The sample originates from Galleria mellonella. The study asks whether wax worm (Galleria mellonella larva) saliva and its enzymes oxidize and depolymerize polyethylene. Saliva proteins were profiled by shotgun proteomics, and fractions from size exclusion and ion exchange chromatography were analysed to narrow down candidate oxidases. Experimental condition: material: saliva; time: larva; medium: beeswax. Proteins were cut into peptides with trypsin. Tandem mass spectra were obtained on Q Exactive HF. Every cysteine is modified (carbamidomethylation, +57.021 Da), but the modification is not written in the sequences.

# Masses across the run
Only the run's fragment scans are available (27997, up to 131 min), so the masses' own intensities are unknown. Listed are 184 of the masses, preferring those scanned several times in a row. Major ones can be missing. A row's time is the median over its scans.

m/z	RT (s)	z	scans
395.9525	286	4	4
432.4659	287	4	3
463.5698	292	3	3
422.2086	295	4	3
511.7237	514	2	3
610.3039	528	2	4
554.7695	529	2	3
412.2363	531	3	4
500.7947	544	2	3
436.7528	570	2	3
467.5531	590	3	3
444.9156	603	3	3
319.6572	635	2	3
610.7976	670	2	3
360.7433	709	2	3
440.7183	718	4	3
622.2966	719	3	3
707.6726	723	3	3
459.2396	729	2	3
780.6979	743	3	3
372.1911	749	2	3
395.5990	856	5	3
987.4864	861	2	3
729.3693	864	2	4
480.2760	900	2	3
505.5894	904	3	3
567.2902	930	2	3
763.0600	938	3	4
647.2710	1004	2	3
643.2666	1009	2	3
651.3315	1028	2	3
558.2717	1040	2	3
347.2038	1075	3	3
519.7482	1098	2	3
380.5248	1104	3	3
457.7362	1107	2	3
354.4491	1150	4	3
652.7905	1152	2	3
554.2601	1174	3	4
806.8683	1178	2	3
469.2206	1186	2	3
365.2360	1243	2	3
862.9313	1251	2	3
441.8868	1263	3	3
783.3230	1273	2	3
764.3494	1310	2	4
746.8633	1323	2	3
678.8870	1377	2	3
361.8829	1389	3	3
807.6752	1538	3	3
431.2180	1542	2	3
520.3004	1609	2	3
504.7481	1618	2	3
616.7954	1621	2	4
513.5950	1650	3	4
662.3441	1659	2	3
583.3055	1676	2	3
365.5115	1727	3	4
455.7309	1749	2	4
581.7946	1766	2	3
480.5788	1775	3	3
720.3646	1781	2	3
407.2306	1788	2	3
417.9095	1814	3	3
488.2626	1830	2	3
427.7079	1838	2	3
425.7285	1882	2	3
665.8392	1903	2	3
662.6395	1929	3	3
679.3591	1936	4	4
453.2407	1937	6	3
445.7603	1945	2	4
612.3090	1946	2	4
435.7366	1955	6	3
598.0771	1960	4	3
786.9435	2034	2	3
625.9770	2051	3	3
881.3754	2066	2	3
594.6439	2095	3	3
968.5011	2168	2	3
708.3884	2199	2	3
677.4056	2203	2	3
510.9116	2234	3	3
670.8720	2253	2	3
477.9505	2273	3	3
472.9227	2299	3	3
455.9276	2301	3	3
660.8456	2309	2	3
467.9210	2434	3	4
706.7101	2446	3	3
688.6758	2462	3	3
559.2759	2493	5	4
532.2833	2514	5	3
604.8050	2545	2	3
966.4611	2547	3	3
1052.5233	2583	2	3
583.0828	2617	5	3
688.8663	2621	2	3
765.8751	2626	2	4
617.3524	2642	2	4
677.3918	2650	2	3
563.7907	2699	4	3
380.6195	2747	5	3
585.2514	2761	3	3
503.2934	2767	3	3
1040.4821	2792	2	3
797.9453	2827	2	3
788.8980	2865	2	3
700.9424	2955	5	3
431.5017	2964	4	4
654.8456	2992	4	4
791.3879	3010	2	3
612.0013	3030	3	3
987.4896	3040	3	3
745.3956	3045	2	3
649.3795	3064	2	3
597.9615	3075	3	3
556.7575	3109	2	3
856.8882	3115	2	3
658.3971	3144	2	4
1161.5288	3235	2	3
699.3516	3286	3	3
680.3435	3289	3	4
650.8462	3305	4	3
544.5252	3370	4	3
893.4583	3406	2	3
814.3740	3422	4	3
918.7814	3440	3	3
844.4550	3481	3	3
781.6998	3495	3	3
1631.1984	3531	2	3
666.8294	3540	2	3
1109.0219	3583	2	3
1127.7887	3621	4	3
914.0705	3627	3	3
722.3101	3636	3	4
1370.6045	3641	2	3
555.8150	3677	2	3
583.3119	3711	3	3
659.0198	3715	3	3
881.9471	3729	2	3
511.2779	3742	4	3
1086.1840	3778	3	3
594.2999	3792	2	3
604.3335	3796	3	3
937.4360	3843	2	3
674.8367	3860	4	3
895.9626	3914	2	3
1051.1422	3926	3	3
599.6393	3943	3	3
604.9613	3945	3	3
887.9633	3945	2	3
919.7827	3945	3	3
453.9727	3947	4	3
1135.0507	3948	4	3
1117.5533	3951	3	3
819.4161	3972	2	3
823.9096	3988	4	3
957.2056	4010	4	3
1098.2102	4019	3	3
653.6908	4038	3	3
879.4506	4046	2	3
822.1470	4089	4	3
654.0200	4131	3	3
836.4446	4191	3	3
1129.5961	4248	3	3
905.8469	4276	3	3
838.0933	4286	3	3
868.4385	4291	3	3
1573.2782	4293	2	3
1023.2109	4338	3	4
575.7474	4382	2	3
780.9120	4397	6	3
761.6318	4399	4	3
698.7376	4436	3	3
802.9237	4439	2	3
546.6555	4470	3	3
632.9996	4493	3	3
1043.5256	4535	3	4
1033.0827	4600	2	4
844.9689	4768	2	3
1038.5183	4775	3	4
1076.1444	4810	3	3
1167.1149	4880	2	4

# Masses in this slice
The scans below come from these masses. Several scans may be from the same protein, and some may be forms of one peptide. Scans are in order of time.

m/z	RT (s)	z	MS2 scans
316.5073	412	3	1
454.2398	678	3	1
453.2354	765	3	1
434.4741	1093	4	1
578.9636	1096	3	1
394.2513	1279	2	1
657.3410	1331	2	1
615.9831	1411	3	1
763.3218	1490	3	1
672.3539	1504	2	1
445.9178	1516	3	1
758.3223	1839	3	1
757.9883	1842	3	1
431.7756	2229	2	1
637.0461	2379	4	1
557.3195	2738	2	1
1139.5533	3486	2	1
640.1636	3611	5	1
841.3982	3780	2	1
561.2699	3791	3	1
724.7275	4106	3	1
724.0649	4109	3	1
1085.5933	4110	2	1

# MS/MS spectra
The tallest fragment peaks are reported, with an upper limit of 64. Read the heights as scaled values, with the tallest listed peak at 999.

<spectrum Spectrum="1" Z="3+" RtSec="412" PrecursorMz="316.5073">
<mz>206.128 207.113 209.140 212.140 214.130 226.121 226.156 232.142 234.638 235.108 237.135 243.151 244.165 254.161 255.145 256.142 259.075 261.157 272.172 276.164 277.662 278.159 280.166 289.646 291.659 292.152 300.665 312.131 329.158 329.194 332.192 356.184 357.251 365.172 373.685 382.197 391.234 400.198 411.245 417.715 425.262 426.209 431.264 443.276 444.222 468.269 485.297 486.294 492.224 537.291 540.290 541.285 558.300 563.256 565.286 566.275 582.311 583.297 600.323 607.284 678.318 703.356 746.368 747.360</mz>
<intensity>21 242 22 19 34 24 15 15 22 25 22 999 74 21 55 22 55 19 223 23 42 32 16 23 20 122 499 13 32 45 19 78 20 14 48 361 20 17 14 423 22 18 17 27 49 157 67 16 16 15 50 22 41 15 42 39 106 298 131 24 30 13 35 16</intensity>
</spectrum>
First choice: LAYN[Deamidated]GRPR
Confidence in the match: 99%
Ion assignments:
| m/z | ion |
|---|---|
| 206.128 | y3-17^2 |
| 207.113 | int(AY-28) |
| 214.130 | int(GR) |
| 234.638 | y4-17^2 |
| 235.108 | int(AY) |
| 243.151 | y4^2 |
| 254.161 | y2-18 |
| 255.145 | y2-17 |
| 272.172 | y2 |
| 292.152 | y5-17^2 |
| 300.665 | y5^2 |
| 329.158 | int(N[Deamidated]GR) |
| 373.685 | y6-17^2 |
| 382.197 | y6^2 |
| 411.245 | y3-17 |
| 417.715 | y7^2 |
| 426.209 | int(N[Deamidated]GRP) |
| 468.269 | y4-17 |
| 485.297 | y4 |
| 492.224 | int(YN[Deamidated]GR) |
| 583.297 | y5-17 |
| 600.323 | y5 |

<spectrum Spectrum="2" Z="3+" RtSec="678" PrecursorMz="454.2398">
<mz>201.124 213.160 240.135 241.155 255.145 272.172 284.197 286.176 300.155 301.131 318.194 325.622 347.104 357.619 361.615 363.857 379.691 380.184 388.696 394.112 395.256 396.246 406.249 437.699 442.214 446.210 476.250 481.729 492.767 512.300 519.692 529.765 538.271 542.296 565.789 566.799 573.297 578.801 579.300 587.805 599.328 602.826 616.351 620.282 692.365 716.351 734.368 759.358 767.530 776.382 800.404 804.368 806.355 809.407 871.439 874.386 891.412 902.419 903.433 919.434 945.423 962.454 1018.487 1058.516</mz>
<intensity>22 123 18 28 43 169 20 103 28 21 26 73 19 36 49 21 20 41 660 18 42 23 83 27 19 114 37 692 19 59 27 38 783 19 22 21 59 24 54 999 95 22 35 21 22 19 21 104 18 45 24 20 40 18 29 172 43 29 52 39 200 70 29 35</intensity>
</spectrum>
First choice: SVVLADCSTRPR
Confidence in the match: 99%
Ion assignments:
| m/z | ion |
|---|---|
| 213.160 | int(VL) |
| 255.145 | y2-17 |
| 272.172 | y2 |
| 284.197 | int(VLA) |
| 286.176 | b3 |
| 300.155 | int(LAD) |
| 347.104 | int(ADC) |
| 379.691 | y6-18^2 |
| 380.184 | y6-17^2 |
| 388.696 | y6^2 |
| 437.699 | y7-17^2 |
| 446.210 | y7^2 |
| 481.729 | y8^2 |
| 512.300 | y4-17 |
| 538.271 | y9^2 |
| 578.801 | y10-18^2 |
| 587.805 | y10^2 |
| 599.328 | y5-17 |
| 616.351 | y5 |
| 759.358 | y6-17 |
| 776.382 | y6 |
| 874.386 | y7-17 |
| 891.412 | y7 |
| 945.423 | y8-17 |
| 962.454 | y8 |
| 1058.516 | y9-17 |

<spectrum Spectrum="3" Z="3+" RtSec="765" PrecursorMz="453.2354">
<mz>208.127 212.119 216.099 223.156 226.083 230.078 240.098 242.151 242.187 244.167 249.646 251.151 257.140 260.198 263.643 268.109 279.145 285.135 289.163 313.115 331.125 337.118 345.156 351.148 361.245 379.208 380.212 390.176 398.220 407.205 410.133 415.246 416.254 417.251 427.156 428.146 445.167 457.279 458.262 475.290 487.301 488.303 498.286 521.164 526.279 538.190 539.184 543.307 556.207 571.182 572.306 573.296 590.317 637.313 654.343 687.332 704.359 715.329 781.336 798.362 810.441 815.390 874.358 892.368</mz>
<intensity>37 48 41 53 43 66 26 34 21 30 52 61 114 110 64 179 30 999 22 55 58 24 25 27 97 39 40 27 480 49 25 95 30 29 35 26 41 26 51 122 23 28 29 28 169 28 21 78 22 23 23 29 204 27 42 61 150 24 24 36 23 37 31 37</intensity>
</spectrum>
First choice: FHIQQNDNTIK
Confidence in the match: 99%
Ion assignments:
| m/z | ion |
|---|---|
| 216.099 | int(NT) |
| 223.156 | int(HI-28) |
| 230.078 | int(ND) |
| 242.151 | int(IQ) |
| 242.187 | y2-18 |
| 251.151 | int(HI) |
| 257.140 | a2 |
| 260.198 | y2 |
| 263.643 | b4^2 |
| 285.135 | b2 |
| 313.115 | int(DNT-18) |
| 331.125 | int(DNT) |
| 361.245 | y3 |
| 379.208 | int(HIQ) |
| 380.212 | b3-18 |
| 398.220 | b3 |
| 445.167 | int(NDNT) |
| 457.279 | y4-18 |
| 458.262 | y4-17 |
| 475.290 | y4 |
| 498.286 | a4 |
| 526.279 | b4 |
| 572.306 | y5-18 |
| 590.317 | y5 |
| 637.313 | b5-17 |
| 654.343 | b5 |
| 687.332 | y6-17 |
| 704.359 | y6 |
| 815.390 | y7-17 |

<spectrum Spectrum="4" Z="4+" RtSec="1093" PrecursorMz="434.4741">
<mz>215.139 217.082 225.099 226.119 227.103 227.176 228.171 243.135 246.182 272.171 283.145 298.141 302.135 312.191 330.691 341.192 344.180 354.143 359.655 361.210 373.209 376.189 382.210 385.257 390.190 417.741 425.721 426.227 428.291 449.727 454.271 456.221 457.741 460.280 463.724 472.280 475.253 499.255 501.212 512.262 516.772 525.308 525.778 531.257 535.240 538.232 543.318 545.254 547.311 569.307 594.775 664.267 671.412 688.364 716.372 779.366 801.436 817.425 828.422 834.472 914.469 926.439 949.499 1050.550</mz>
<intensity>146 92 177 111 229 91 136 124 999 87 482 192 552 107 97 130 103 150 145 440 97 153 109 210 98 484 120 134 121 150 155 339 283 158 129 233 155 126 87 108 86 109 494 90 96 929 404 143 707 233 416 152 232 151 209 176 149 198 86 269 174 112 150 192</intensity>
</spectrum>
First choice: YFSHEKPEAVSVDVK
Confidence in the match: 99%
Ion assignments:
| m/z | ion |
|---|---|
| 228.171 | y2-18 |
| 246.182 | y2 |
| 283.145 | a2 |
| 298.141 | int(PEA) |
| 302.135 | int(SVD) |
| 344.180 | y3-17 |
| 354.143 | int(SHE) |
| 361.210 | y3 |
| 460.280 | y4 |
| 501.212 | b8-17^2 |
| 535.240 | b4 |
| 545.254 | b9^2 |
| 547.311 | y5 |
| 664.267 | b5 |

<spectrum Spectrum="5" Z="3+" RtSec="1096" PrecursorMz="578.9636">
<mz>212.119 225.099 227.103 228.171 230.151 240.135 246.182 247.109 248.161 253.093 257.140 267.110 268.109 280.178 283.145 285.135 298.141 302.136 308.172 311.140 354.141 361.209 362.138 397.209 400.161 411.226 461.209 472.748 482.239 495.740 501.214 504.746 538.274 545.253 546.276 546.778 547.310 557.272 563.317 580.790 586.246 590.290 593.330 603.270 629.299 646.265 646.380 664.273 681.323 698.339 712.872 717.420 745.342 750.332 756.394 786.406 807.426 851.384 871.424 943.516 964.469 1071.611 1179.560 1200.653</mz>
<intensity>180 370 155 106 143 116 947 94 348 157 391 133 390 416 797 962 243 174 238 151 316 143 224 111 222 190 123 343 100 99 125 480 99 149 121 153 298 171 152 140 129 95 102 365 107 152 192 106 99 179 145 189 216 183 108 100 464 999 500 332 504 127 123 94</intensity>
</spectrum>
The same neutral mass as scan 4, at another charge and at about the same time. Recurring here: that scan's b5, b9^2, y2, y3 and y5.
First choice: YFSHEKPEAVSVDVK
Confidence in the match: 99%
Ion assignments:
| m/z | ion |
|---|---|
| 228.171 | y2-18 |
| 246.182 | y2 |
| 283.145 | a2 |
| 298.141 | int(PEA) |
| 302.136 | int(SVD) |
| 311.140 | b2 |
| 354.141 | int(SHE) |
| 361.209 | y3 |
| 397.209 | int(PEAV) |
| 482.239 | int(SHEK) |
| 501.214 | b8-17^2 |
| 545.253 | b9^2 |
| 547.310 | y5 |
| 629.299 | b11-18^2 |
| 646.265 | b5-18 |
| 646.380 | y6 |
| 664.273 | b5 |
| 712.872 | y13^2 |
| 717.420 | y7 |
| 745.342 | b13^2 |
| 786.406 | y14^2 |
| 871.424 | b7-18 |
| 943.516 | y9 |
| 1071.611 | y10 |
| 1200.653 | y11 |

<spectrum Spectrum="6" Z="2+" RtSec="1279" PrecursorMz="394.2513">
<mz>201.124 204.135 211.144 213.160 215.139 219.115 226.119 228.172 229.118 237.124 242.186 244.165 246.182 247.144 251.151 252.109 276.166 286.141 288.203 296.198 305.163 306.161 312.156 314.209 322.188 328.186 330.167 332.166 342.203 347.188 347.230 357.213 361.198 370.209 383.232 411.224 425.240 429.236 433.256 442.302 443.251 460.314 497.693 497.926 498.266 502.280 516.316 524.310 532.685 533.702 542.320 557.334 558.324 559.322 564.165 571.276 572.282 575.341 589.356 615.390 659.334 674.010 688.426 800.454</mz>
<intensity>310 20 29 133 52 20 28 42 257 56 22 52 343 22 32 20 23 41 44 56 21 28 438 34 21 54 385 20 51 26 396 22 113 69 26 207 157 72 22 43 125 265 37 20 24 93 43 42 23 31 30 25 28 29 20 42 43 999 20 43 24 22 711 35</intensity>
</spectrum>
First choice: VLDITVK
Confidence in the match: 99%
Ion assignments:
| m/z | ion |
|---|---|
| 201.124 | int(TV) |
| 213.160 | b2 |
| 215.139 | int(IT) |
| 228.172 | y2-18 |
| 229.118 | int(LD) |
| 246.182 | y2 |
| 296.198 | int(ITV-18) |
| 312.156 | int(DIT-18) |
| 314.209 | int(ITV) |
| 328.186 | b3 |
| 330.167 | int(DIT) |
| 342.203 | int(LDI) |
| 347.230 | y3 |
| 429.236 | int(DITV) |
| 442.302 | y4-18 |
| 443.251 | int(LDIT) |
| 460.314 | y4 |
| 524.310 | b5-18 |
| 542.320 | b5 |
| 557.334 | y5-18 |
| 575.341 | y5 |
| 688.426 | y6 |

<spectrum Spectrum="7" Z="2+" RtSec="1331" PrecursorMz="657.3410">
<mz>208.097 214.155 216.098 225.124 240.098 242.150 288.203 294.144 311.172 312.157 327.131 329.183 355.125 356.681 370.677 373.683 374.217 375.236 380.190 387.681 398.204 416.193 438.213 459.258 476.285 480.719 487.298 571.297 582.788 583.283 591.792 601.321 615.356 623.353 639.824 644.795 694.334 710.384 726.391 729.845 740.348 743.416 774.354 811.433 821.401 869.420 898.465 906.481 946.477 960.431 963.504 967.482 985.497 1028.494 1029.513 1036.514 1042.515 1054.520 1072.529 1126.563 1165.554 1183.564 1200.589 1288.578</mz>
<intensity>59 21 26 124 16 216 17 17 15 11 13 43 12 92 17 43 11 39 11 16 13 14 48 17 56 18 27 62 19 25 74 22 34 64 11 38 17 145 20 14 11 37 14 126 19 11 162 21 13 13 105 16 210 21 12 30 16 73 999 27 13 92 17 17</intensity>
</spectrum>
First choice: LQSSSTSFTSIR
Confidence in the match: 99%
Ion assignments:
| m/z | ion |
|---|---|
| 214.155 | a2 |
| 216.098 | int(QS) |
| 225.124 | b2-17 |
| 242.150 | b2 |
| 288.203 | y2 |
| 311.172 | b3-18 |
| 312.157 | b3-17 |
| 329.183 | b3 |
| 375.236 | y3 |
| 398.204 | b4-18 |
| 459.258 | y4-17 |
| 476.285 | y4 |
| 591.792 | y11-18^2 |
| 623.353 | y5 |
| 710.384 | y6 |
| 811.433 | y7 |
| 898.465 | y8 |
| 967.482 | y9-18 |
| 985.497 | y9 |
| 1054.520 | y10-18 |
| 1072.529 | y10 |
| 1183.564 | y11-17 |
| 1200.589 | y11 |

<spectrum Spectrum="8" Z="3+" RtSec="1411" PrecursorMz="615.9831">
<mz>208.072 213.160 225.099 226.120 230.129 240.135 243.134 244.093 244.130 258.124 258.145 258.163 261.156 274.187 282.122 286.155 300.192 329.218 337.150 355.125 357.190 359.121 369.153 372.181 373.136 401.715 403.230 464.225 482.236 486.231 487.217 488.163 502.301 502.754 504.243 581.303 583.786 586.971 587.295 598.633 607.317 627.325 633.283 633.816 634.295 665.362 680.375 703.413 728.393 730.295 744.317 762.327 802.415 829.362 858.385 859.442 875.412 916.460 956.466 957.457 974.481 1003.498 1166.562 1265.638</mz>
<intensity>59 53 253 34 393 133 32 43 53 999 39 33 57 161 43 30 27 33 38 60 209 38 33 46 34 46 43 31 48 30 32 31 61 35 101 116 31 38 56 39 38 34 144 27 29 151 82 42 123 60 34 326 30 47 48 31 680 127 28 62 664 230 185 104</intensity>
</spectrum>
First choice: SHGSLVVYSGGHYVEVR
Confidence in the match: 99%
Ion assignments:
| m/z | ion |
|---|---|
| 225.099 | b2 |
| 240.135 | int(GSL-18) |
| 258.145 | int(GSL) |
| 274.187 | y2 |
| 282.122 | b3 |
| 300.192 | int(SLV) |
| 369.153 | b4 |
| 401.715 | y6^2 |
| 403.230 | y3 |
| 464.225 | b5-18 |
| 482.236 | b5 |
| 502.301 | y4 |
| 581.303 | b6 |
| 583.786 | y10^2 |
| 586.971 | y16^3 |
| 665.362 | y5 |
| 680.375 | b7 |
| 802.415 | y6 |
| 859.442 | y7 |
| 916.460 | y8 |
| 1003.498 | y9 |
| 1166.562 | y10 |
| 1265.638 | y11 |

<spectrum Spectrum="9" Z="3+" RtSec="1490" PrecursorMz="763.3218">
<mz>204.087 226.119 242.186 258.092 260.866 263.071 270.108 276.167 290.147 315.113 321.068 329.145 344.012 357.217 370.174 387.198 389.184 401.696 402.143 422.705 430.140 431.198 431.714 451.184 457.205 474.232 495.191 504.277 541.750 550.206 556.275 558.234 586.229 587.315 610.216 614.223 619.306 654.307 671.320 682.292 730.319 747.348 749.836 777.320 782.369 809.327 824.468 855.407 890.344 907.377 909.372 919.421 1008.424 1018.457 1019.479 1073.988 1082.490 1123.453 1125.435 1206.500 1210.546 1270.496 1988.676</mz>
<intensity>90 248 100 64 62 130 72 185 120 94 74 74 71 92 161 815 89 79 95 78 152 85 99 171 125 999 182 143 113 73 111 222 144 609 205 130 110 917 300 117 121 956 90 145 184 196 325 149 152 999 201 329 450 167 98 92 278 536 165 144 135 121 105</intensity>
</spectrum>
First choice: LKDGPCPSYM[Oxidation]DTCCLSPDR
Confidence in the match: 99%
Ion assignments:
| m/z | ion |
|---|---|
| 242.186 | b2 |
| 258.092 | int(PC) |
| 263.071 | int(M[Oxidation]D) |
| 270.108 | int(DGP) |
| 290.147 | y2 |
| 315.113 | int(GPC) |
| 321.068 | int(CC) |
| 357.217 | b3 |
| 370.174 | y3-17 |
| 387.198 | y3 |
| 430.140 | int(DGPC) |
| 457.205 | y4-17 |
| 474.232 | y4 |
| 495.191 | int(PSYM[Oxidation]) |
| 587.315 | y5 |
| 610.216 | int(PSYM[Oxidation]D) |
| 671.320 | b6 |
| 682.292 | b12-18^2 |
| 730.319 | y6-17 |
| 747.348 | y6 |
| 777.320 | y13-64^2 |
| 809.327 | y13^2 |
| 855.407 | b8 |
| 890.344 | y7-17 |
| 907.377 | y7 |
| 1008.424 | y8 |
| 1018.457 | b9 |
| 1123.453 | y9 |
| 1270.496 | y10 |

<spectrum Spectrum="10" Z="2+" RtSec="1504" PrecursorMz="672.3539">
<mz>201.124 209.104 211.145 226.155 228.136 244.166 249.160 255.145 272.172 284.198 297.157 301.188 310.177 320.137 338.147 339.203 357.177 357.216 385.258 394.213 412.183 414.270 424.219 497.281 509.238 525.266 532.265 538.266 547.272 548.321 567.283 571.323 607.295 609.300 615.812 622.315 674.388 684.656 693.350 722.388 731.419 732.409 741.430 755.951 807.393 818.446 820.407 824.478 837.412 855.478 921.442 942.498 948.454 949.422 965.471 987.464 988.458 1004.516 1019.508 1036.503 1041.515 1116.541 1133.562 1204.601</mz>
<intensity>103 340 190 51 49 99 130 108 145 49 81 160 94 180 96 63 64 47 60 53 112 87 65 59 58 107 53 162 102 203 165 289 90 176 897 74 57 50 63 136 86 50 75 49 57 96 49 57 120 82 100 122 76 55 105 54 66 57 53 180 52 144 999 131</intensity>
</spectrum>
First choice: LPPAQDLANNYK
Confidence in the match: 99%
Ion assignments:
| m/z | ion |
|---|---|
| 211.145 | b2 |
| 297.157 | int(PAQ) |
| 310.177 | y2 |
| 357.177 | int(QDL) |
| 394.213 | int(PPAQ) |
| 412.183 | int(PAQD) |
| 424.219 | y3 |
| 509.238 | int(PPAQD) |
| 525.266 | int(PAQDL) |
| 538.266 | y4 |
| 567.283 | y10^2 |
| 607.295 | y11-17^2 |
| 609.300 | y5 |
| 615.812 | y11^2 |
| 622.315 | b6 |
| 722.388 | y6 |
| 837.412 | y7 |
| 948.454 | y8-17 |
| 965.471 | y8 |
| 1036.503 | y9 |
| 1116.541 | y10-17 |
| 1133.562 | y10 |

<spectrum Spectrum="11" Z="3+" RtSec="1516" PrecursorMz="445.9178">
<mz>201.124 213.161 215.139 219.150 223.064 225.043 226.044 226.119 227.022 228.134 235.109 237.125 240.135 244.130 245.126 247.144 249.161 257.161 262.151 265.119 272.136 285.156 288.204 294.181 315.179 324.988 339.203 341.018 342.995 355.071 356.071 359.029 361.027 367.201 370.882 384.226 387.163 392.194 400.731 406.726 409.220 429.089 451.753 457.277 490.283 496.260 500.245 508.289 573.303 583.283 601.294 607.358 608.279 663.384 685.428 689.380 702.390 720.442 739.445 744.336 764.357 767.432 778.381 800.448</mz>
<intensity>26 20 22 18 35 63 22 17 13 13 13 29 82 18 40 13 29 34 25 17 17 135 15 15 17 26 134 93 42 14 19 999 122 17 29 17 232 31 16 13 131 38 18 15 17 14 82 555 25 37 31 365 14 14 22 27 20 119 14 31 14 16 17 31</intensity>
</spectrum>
First choice: no peptide assigned

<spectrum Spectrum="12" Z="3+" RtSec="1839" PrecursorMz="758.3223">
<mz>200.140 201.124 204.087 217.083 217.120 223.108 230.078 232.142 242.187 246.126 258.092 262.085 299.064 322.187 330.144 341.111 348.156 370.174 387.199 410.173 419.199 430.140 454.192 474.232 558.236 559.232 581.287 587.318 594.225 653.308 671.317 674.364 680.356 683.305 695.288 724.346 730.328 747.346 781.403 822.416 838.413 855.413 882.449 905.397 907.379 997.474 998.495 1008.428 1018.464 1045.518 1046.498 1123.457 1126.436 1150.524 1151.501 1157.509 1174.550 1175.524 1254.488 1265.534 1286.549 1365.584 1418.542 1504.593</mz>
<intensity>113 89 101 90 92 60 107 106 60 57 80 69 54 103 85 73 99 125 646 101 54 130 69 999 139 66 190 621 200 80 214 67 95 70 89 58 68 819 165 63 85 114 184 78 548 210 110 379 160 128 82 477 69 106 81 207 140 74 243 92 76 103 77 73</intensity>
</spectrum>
First choice: LKDGPCPSYMDTCCLSPDR picked at isotope +1
Confidence in the match: 99%
Ion assignments:
| m/z | ion |
|---|---|
| 201.124 | int(LS) |
| 217.083 | int(DT) |
| 242.187 | b2 |
| 258.092 | int(PC) |
| 262.085 | int(TC) |
| 330.144 | int(PSY-18) |
| 348.156 | int(PSY) |
| 370.174 | y3-17 |
| 387.199 | y3 |
| 419.199 | b8-18^2 |
| 430.140 | int(DGPC) |
| 454.192 | y7^2 |
| 474.232 | y4 |
| 587.318 | y5 |
| 594.225 | int(PSYMD) |
| 653.308 | b6-18 |
| 671.317 | b6 |
| 683.305 | b12^2 |
| 730.328 | y6-17 |
| 747.346 | y6 |
| 855.413 | b8 |
| 907.379 | y7 |
| 1008.428 | y8 |
| 1018.464 | b9 |
| 1123.457 | y9 |
| 1254.488 | y10 |
| 1365.584 | b12 |
| 1504.593 | y12 |

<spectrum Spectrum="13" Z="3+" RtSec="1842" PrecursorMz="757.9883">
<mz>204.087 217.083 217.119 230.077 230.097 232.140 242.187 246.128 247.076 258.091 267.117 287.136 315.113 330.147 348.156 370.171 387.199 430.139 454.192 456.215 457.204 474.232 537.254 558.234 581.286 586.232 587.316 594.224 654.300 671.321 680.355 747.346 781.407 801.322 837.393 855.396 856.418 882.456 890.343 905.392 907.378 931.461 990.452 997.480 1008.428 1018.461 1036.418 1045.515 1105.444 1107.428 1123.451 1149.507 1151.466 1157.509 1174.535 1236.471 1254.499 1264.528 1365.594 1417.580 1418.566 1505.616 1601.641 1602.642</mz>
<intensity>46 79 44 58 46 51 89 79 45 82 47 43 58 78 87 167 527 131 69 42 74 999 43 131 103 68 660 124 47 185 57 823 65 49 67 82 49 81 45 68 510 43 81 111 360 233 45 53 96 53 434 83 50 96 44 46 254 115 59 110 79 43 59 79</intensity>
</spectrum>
Against scan 9, this peptide measures about 16.00 Da lighter. Recurring here: that scan's b9, y3, y4, y5, y6, y7, y8 and y9. Shifted by that mass, divided by the ion's charge: scan 9's y10 to 1254.499, y13^2 to 801.322.
First choice: LKDGPCPSYMDTCCLSPDR
Confidence in the match: 99%
Ion assignments:
| m/z | ion |
|---|---|
| 217.083 | int(DT) |
| 230.097 | int(PC-28) |
| 242.187 | b2 |
| 247.076 | int(MD) |
| 258.091 | int(PC) |
| 315.113 | int(GPC) |
| 330.147 | int(PSY-18) |
| 348.156 | int(PSY) |
| 370.171 | y3-17 |
| 387.199 | y3 |
| 430.139 | int(DGPC) |
| 454.192 | y7^2 |
| 457.204 | y4-17 |
| 474.232 | y4 |
| 587.316 | y5 |
| 594.224 | int(PSYMD) |
| 671.321 | b6 |
| 747.346 | y6 |
| 801.322 | y13^2 |
| 837.393 | b8-18 |
| 890.343 | y7-17 |
| 907.378 | y7 |
| 1008.428 | y8 |
| 1018.461 | b9 |
| 1105.444 | y9-18 |
| 1123.451 | y9 |
| 1149.507 | b10 |
| 1254.499 | y10 |
| 1264.528 | b11 |
| 1365.594 | b12 |
| 1601.641 | y13 |
| 1602.642 | y13 M+1 |

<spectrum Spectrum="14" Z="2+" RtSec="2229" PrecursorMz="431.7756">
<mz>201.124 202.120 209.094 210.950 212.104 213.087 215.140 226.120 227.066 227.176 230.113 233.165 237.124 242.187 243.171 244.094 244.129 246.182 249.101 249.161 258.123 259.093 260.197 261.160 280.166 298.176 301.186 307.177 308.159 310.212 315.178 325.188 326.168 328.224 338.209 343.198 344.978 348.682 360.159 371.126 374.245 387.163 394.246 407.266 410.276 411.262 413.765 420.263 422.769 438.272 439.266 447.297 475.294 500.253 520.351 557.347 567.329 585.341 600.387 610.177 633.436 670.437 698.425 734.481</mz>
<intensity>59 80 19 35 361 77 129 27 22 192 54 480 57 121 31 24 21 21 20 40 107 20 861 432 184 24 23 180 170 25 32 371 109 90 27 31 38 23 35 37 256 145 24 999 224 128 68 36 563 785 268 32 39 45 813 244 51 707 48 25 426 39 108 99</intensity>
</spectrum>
First choice: QTLLFLK
Confidence in the match: 99%
Ion assignments:
| m/z | ion |
|---|---|
| 202.120 | a2 |
| 212.104 | b2-18 |
| 213.087 | b2-17 |
| 215.140 | int(TL) |
| 227.176 | int(LL) |
| 230.113 | b2 |
| 233.165 | int(LF-28) |
| 242.187 | y2-18 |
| 243.171 | y2-17 |
| 260.197 | y2 |
| 261.160 | int(LF) |
| 310.212 | int(TLL-18) |
| 325.188 | b3-18 |
| 326.168 | b3-17 |
| 328.224 | int(TLL) |
| 343.198 | b3 |
| 374.245 | int(LLF) |
| 407.266 | y3 |
| 422.769 | prec-18^2 |
| 438.272 | b4-18 |
| 475.294 | int(TLLF) |
| 520.351 | y4 |
| 585.341 | b5-18 |
| 633.436 | y5 |
| 698.425 | b6-18 |
| 734.481 | y6 |

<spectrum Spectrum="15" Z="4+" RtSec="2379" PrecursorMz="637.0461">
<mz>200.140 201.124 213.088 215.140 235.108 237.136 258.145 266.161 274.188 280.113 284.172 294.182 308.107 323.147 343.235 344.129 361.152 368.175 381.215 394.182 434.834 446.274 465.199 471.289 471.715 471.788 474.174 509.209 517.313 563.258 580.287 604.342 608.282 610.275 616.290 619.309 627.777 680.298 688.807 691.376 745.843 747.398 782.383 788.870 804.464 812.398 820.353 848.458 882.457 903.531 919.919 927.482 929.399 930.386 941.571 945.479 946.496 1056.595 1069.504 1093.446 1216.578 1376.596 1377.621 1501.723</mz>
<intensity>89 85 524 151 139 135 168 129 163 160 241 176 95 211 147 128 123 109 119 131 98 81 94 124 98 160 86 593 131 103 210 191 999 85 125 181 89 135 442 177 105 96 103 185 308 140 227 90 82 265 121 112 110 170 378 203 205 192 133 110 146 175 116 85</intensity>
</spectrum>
First choice: GHQADVPDFSICFEQHDYIHK picked at isotope +2
Confidence in the match: 99%
Ion assignments:
| m/z | ion |
|---|---|
| 266.161 | y2-18 |
| 284.172 | y2 |
| 323.147 | b3 |
| 361.152 | int(SIC) |
| 394.182 | b4 |
| 509.209 | b5 |
| 580.287 | a6 |
| 608.282 | b6 |
| 680.298 | y10-17^2 |
| 688.807 | y10^2 |
| 788.870 | y12^2 |
| 812.398 | y6 |
| 820.353 | b8 |
| 919.919 | y14^2 |
| 1069.504 | y8 |
| 1216.578 | y9 |
| 1376.596 | y10 |

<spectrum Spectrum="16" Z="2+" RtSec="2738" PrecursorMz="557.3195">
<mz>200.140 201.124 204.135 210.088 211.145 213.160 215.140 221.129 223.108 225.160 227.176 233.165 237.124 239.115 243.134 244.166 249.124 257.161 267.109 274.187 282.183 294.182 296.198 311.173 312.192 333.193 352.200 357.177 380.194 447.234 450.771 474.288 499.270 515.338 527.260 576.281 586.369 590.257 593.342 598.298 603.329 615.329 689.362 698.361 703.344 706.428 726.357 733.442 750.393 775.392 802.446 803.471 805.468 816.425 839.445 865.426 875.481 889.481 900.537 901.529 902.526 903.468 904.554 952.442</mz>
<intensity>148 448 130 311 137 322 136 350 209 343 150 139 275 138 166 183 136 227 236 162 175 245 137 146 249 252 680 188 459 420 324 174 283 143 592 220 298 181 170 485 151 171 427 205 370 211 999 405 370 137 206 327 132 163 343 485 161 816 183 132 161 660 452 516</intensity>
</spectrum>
First choice: no reliable match

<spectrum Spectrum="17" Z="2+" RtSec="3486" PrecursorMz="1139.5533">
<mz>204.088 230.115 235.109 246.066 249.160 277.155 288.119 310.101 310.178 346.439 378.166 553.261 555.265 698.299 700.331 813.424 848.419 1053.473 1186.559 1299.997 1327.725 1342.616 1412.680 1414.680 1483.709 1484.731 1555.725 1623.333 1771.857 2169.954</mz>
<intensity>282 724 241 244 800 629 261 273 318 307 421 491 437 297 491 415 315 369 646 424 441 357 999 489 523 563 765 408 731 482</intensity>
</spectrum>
First choice: YLTQSEAANLDQELFNEYK picked at isotope +2
Confidence in the match: 90%
Ion assignments:
| m/z | ion |
|---|---|
| 249.160 | a2 |
| 277.155 | b2 |
| 288.119 | int(SEA) |
| 310.178 | y2 |
| 553.261 | y4 |
| 700.331 | y5 |
| 813.424 | y6 |
| 1053.473 | y8-17 |
| 1412.680 | y11 |
| 1483.709 | y12 |

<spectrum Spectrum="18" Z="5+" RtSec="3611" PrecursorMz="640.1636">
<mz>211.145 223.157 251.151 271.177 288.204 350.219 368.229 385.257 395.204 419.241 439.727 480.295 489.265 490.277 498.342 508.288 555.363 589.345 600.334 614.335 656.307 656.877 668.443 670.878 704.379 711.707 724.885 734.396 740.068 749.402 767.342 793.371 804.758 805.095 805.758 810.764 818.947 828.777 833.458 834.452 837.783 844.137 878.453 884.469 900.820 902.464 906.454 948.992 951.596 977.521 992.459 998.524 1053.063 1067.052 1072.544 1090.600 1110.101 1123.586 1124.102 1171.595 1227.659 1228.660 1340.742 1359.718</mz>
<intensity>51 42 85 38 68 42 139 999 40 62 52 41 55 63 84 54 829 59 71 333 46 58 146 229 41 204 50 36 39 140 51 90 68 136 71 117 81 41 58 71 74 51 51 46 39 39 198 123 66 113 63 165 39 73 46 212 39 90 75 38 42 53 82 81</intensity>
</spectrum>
First choice: LGSHINQQVIHLPAQMEVHLPSVLGIPIR
Confidence in the match: 99%
Ion assignments:
| m/z | ion |
|---|---|
| 211.145 | int(LP) |
| 223.157 | int(HI-28) |
| 251.151 | int(HI) |
| 271.177 | y2-17 |
| 288.204 | y2 |
| 350.219 | int(VIH) |
| 368.229 | y3-17 |
| 385.257 | y3 |
| 395.204 | b4 |
| 419.241 | int(HLPA) |
| 439.727 | b8^2 |
| 480.295 | a5 |
| 489.265 | b9^2 |
| 490.277 | b5-18 |
| 498.342 | y4 |
| 508.288 | b5 |
| 555.363 | y5 |
| 614.335 | b11^2 |
| 656.307 | int(PAQMEV) |
| 668.443 | y6 |
| 670.878 | b12^2 |
| 711.707 | b19^3 |
| 749.402 | b20^3 |
| 810.764 | b22^3 |
| 818.947 | b15^2 |
| 878.453 | b8 |
| 884.469 | b16^2 |
| 948.992 | b17^2 |
| 951.596 | y9 |
| 977.521 | b9 |
| 998.524 | b18^2 |
| 1067.052 | b19^2 |
| 1090.600 | b10 |
| 1123.586 | b20^2 |
| 1227.659 | b11 |
| 1228.660 | b11 M+1 |
| 1340.742 | b12 |

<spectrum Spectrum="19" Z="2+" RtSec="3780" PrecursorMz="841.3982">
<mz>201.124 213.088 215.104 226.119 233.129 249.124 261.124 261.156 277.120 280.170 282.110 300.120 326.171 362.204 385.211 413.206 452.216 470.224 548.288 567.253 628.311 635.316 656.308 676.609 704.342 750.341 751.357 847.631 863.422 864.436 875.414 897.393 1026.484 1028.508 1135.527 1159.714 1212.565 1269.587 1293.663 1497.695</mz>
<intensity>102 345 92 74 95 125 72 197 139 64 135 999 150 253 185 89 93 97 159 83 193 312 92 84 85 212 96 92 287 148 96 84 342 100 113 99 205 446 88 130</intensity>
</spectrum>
First choice: SPDLGWYLDSWTNK
Confidence in the match: 99%
Ion assignments:
| m/z | ion |
|---|---|
| 213.088 | int(PD) |
| 261.156 | y2 |
| 282.110 | b3-18 |
| 300.120 | b3 |
| 326.171 | int(PDL) |
| 362.204 | y3 |
| 385.211 | a4 |
| 413.206 | b4 |
| 452.216 | b5-18 |
| 470.224 | b5 |
| 548.288 | y4 |
| 628.311 | a6 |
| 635.316 | y5 |
| 656.308 | b6 |
| 750.341 | y6 |
| 863.422 | y7 |
| 1026.484 | y8 |
| 1212.565 | y9 |
| 1269.587 | y10 |
| 1497.695 | y12 |

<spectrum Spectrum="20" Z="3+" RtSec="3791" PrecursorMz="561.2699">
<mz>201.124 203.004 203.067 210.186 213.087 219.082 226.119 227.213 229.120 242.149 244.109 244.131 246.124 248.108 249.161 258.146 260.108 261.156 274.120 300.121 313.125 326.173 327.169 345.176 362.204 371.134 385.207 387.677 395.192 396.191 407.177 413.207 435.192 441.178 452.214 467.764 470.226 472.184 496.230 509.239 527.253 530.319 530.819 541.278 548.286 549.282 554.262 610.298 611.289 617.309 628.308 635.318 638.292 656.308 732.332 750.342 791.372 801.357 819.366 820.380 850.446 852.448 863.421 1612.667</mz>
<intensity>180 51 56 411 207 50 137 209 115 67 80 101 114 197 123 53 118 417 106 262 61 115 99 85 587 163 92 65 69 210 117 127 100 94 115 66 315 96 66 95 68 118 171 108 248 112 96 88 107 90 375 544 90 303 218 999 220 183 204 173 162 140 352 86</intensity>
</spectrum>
The same neutral mass as scan 19, in a different charge state and at about the same time. The peaks in common include that scan's b5, b6, y2, y3, y4, y5, y6 and y7.
First choice: SPDLGWYLDSWTNK
Confidence in the match: 99%
Ion assignments:
| m/z | ion |
|---|---|
| 201.124 | int(DL-28) |
| 203.067 | int(DS) |
| 213.087 | int(PD) |
| 229.120 | int(DL) |
| 244.109 | int(GW) |
| 244.131 | y2-17 |
| 246.124 | int(SW-28) |
| 261.156 | y2 |
| 274.120 | int(SW) |
| 300.121 | b3 |
| 326.173 | int(PDL) |
| 345.176 | y3-17 |
| 362.204 | y3 |
| 385.207 | a4 |
| 395.192 | b4-18 |
| 413.207 | b4 |
| 452.214 | b5-18 |
| 470.226 | b5 |
| 548.286 | y4 |
| 617.309 | y5-18 |
| 628.308 | a6 |
| 635.318 | y5 |
| 638.292 | b6-18 |
| 656.308 | b6 |
| 732.332 | y6-18 |
| 750.342 | y6 |
| 791.372 | a7 |
| 801.357 | b7-18 |
| 819.366 | b7 |
| 863.421 | y7 |

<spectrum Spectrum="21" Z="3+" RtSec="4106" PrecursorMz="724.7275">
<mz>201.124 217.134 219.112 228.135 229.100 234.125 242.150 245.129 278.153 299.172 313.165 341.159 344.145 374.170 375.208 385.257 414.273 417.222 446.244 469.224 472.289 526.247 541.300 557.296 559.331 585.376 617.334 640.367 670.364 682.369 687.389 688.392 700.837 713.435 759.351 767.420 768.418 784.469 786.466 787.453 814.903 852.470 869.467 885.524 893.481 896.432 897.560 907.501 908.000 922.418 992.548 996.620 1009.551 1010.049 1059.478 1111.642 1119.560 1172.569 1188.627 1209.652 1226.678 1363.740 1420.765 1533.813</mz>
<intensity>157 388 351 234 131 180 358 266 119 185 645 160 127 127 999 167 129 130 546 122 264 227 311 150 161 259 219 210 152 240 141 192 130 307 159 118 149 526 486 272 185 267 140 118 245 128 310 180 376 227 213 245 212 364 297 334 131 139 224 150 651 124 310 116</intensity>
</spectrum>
First choice: LQEGIVQTLDSTVVQLAPMK picked at isotope +2
Confidence in the match: 70%
Other candidates: LQEGIVQ[Deamidated]TLDSTVVQLAPMK picked at isotope +1 (20%)
The extra dalton could be deamidation or an isotope peak.
Ion assignments, taking the likeliest candidate:
| m/z | ion |
|---|---|
| 242.150 | b2 |
| 278.153 | y2 |
| 375.208 | y3 |
| 446.244 | y4 |
| 541.300 | b5 |
| 559.331 | y5 |
| 640.367 | b6 |
| 670.364 | y6-17 |
| 687.389 | y6 |
| 688.392 | y6 M+1 |
| 768.418 | b7 |
| 786.466 | y7 |
| 869.467 | b8 |
| 885.524 | y8 |
| 1188.627 | y11 |

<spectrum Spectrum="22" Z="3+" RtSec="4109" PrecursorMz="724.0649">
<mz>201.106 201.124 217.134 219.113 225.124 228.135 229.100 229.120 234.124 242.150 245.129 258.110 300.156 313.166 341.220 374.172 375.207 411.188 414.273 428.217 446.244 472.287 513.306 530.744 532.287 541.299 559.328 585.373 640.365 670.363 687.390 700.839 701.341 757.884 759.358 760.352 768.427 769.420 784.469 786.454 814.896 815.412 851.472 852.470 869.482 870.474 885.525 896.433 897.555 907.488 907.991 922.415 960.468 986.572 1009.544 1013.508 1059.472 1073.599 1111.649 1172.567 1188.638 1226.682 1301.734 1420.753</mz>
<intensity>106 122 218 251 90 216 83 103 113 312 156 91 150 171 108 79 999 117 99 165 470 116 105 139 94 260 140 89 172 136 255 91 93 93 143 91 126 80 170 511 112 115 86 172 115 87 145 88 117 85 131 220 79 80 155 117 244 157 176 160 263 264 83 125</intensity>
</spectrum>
First choice: LQEGIVQTLDSTVVQLAPMK
Confidence in the match: 99%
Ion assignments:
| m/z | ion |
|---|---|
| 201.106 | int(PM-28) |
| 201.124 | int(TV) |
| 225.124 | b2-17 |
| 228.135 | int(VQ) |
| 229.100 | int(PM) |
| 229.120 | int(LD) |
| 242.150 | b2 |
| 258.110 | int(QE) |
| 300.156 | int(EGI) |
| 341.220 | int(IVQ) |
| 375.207 | y3 |
| 411.188 | b4-17 |
| 428.217 | b4 |
| 446.244 | y4 |
| 513.306 | a5 |
| 541.299 | b5 |
| 559.328 | y5 |
| 640.365 | b6 |
| 670.363 | y6-17 |
| 687.390 | y6 |
| 768.427 | b7 |
| 786.454 | y7 |
| 869.482 | b8 |
| 885.525 | y8 |
| 986.572 | y9 |
| 1073.599 | y10 |
| 1188.638 | y11 |

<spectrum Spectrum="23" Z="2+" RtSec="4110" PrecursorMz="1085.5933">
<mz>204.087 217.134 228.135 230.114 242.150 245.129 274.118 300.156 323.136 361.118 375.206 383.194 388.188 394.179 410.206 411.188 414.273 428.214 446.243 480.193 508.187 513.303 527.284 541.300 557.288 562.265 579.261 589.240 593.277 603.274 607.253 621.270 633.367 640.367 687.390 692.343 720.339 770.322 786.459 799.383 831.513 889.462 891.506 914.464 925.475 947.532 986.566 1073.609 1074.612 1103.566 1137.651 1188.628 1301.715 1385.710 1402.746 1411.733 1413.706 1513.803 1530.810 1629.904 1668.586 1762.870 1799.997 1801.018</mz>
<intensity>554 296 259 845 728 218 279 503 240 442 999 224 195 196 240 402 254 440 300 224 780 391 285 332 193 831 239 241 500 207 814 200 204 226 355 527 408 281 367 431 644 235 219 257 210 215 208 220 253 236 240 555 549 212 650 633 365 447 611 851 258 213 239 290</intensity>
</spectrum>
Same neutral mass as scan 22, at another charge and at about the same time. The peaks in common include scan 22's b6, y3, y4, y6, y7, y9, y10 and y11.
First choice: LQEGIVQTLDSTVVQLAPMK
Confidence in the match: 99%
Ion assignments:
| m/z | ion |
|---|---|
| 242.150 | b2 |
| 300.156 | int(EGI) |
| 375.206 | y3 |
| 410.206 | b4-18 |
| 411.188 | b4-17 |
| 428.214 | b4 |
| 446.243 | y4 |
| 513.303 | a5 |
| 541.300 | b5 |
| 640.367 | b6 |
| 687.390 | y6 |
| 786.459 | y7 |
| 891.506 | y17-18^2 |
| 986.566 | y9 |
| 1073.609 | y10 |
| 1074.612 | y10 M+1 |
| 1188.628 | y11 |
| 1301.715 | y12 |
| 1402.746 | y13 |
| 1513.803 | y14-17 |
| 1530.810 | y14 |
| 1629.904 | y15 |
| 1799.997 | y17 |

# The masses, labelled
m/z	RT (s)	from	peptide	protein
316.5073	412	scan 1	LAYN[Deamidated]GRPR	Uncharacterized protein LOC113510482 (A0A6J1WG68)
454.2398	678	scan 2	SVVLADCSTRPR	Uncharacterized protein LOC113510482 (A0A6J1WG68)
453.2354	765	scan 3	FHIQQNDNTIK	Uncharacterized protein LOC113510482 (A0A6J1WG68)
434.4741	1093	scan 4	YFSHEKPEAVSVDVK	Uncharacterized protein LOC113510482 (A0A6J1WG68)
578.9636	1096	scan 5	YFSHEKPEAVSVDVK	Uncharacterized protein LOC113510482 (A0A6J1WG68)
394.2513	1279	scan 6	VLDITVK	Uncharacterized protein LOC113510482 (A0A6J1WG68)
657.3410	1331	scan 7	LQSSSTSFTSIR	Uncharacterized protein LOC113510482 (A0A6J1WG68)
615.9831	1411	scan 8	SHGSLVVYSGGHYVEVR	Uncharacterized protein LOC113510482 (A0A6J1WG68)
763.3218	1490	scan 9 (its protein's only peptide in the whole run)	LKDGPCPSYM[Oxidation]DTCCLSPDR	Phenoloxidase-activating factor 2 (A0ABM3N189) (rests on one peptide)
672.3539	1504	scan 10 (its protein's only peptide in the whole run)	LPPAQDLANNYK	NAD(P)H-hydrate epimerase (A0A6J1WJ23) (rests on one peptide)
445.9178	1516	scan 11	not assigned	-
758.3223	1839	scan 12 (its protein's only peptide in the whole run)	LKDGPCPSYMDTCCLSPDR picked at isotope +1	Phenoloxidase-activating factor 2 (A0ABM3N189) (rests on one peptide)
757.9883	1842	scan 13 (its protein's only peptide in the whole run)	LKDGPCPSYMDTCCLSPDR	Phenoloxidase-activating factor 2 (A0ABM3N189) (rests on one peptide)
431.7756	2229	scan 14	QTLLFLK	Uncharacterized protein LOC113510482 (A0A6J1WG68)
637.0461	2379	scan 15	GHQADVPDFSICFEQHDYIHK picked at isotope +2	Uncharacterized protein LOC113510482 (A0A6J1WG68)
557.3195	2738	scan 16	not assigned	-
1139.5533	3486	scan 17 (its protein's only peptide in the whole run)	YLTQSEAANLDQELFNEYK picked at isotope +2	NAD(P)H-hydrate epimerase (A0A6J1WJ23) (rests on one peptide)
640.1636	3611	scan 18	LGSHINQQVIHLPAQMEVHLPSVLGIPIR	Uncharacterized protein LOC113510482 (A0A6J1WG68)
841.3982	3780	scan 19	SPDLGWYLDSWTNK	Uncharacterized protein LOC113510482 (A0A6J1WG68)
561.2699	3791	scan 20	SPDLGWYLDSWTNK	Uncharacterized protein LOC113510482 (A0A6J1WG68)
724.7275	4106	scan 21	LQEGIVQTLDSTVVQLAPMK picked at isotope +2 (uncertain)	Uncharacterized protein LOC113510482 (A0A6J1WG68)
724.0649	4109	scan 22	LQEGIVQTLDSTVVQLAPMK	Uncharacterized protein LOC113510482 (A0A6J1WG68)
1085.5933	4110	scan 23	LQEGIVQTLDSTVVQLAPMK	Uncharacterized protein LOC113510482 (A0A6J1WG68)

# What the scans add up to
- Scans 1, 2, 3, 4, 5, 6, 7, 8, 14, 15, 18, 19, 20, 21, 22 and 23: 12 peptides of Uncharacterized protein LOC113510482 (LOC113510482, A0A6J1WG68). These scans cover residues 744-784, 923-929, 957-963, 985-999, 1019-1039, 1076-1083, 1158-1171, 1185-1204, 1208-1219, 1226-1242 and 1262-1272 of its 1316 residues.
- Scans 10 and 17: 2 peptides of NAD(P)H-hydrate epimerase (LOC113511669, A0A6J1WJ23). These scans cover residues 38-56 and 144-155 of its 267 residues.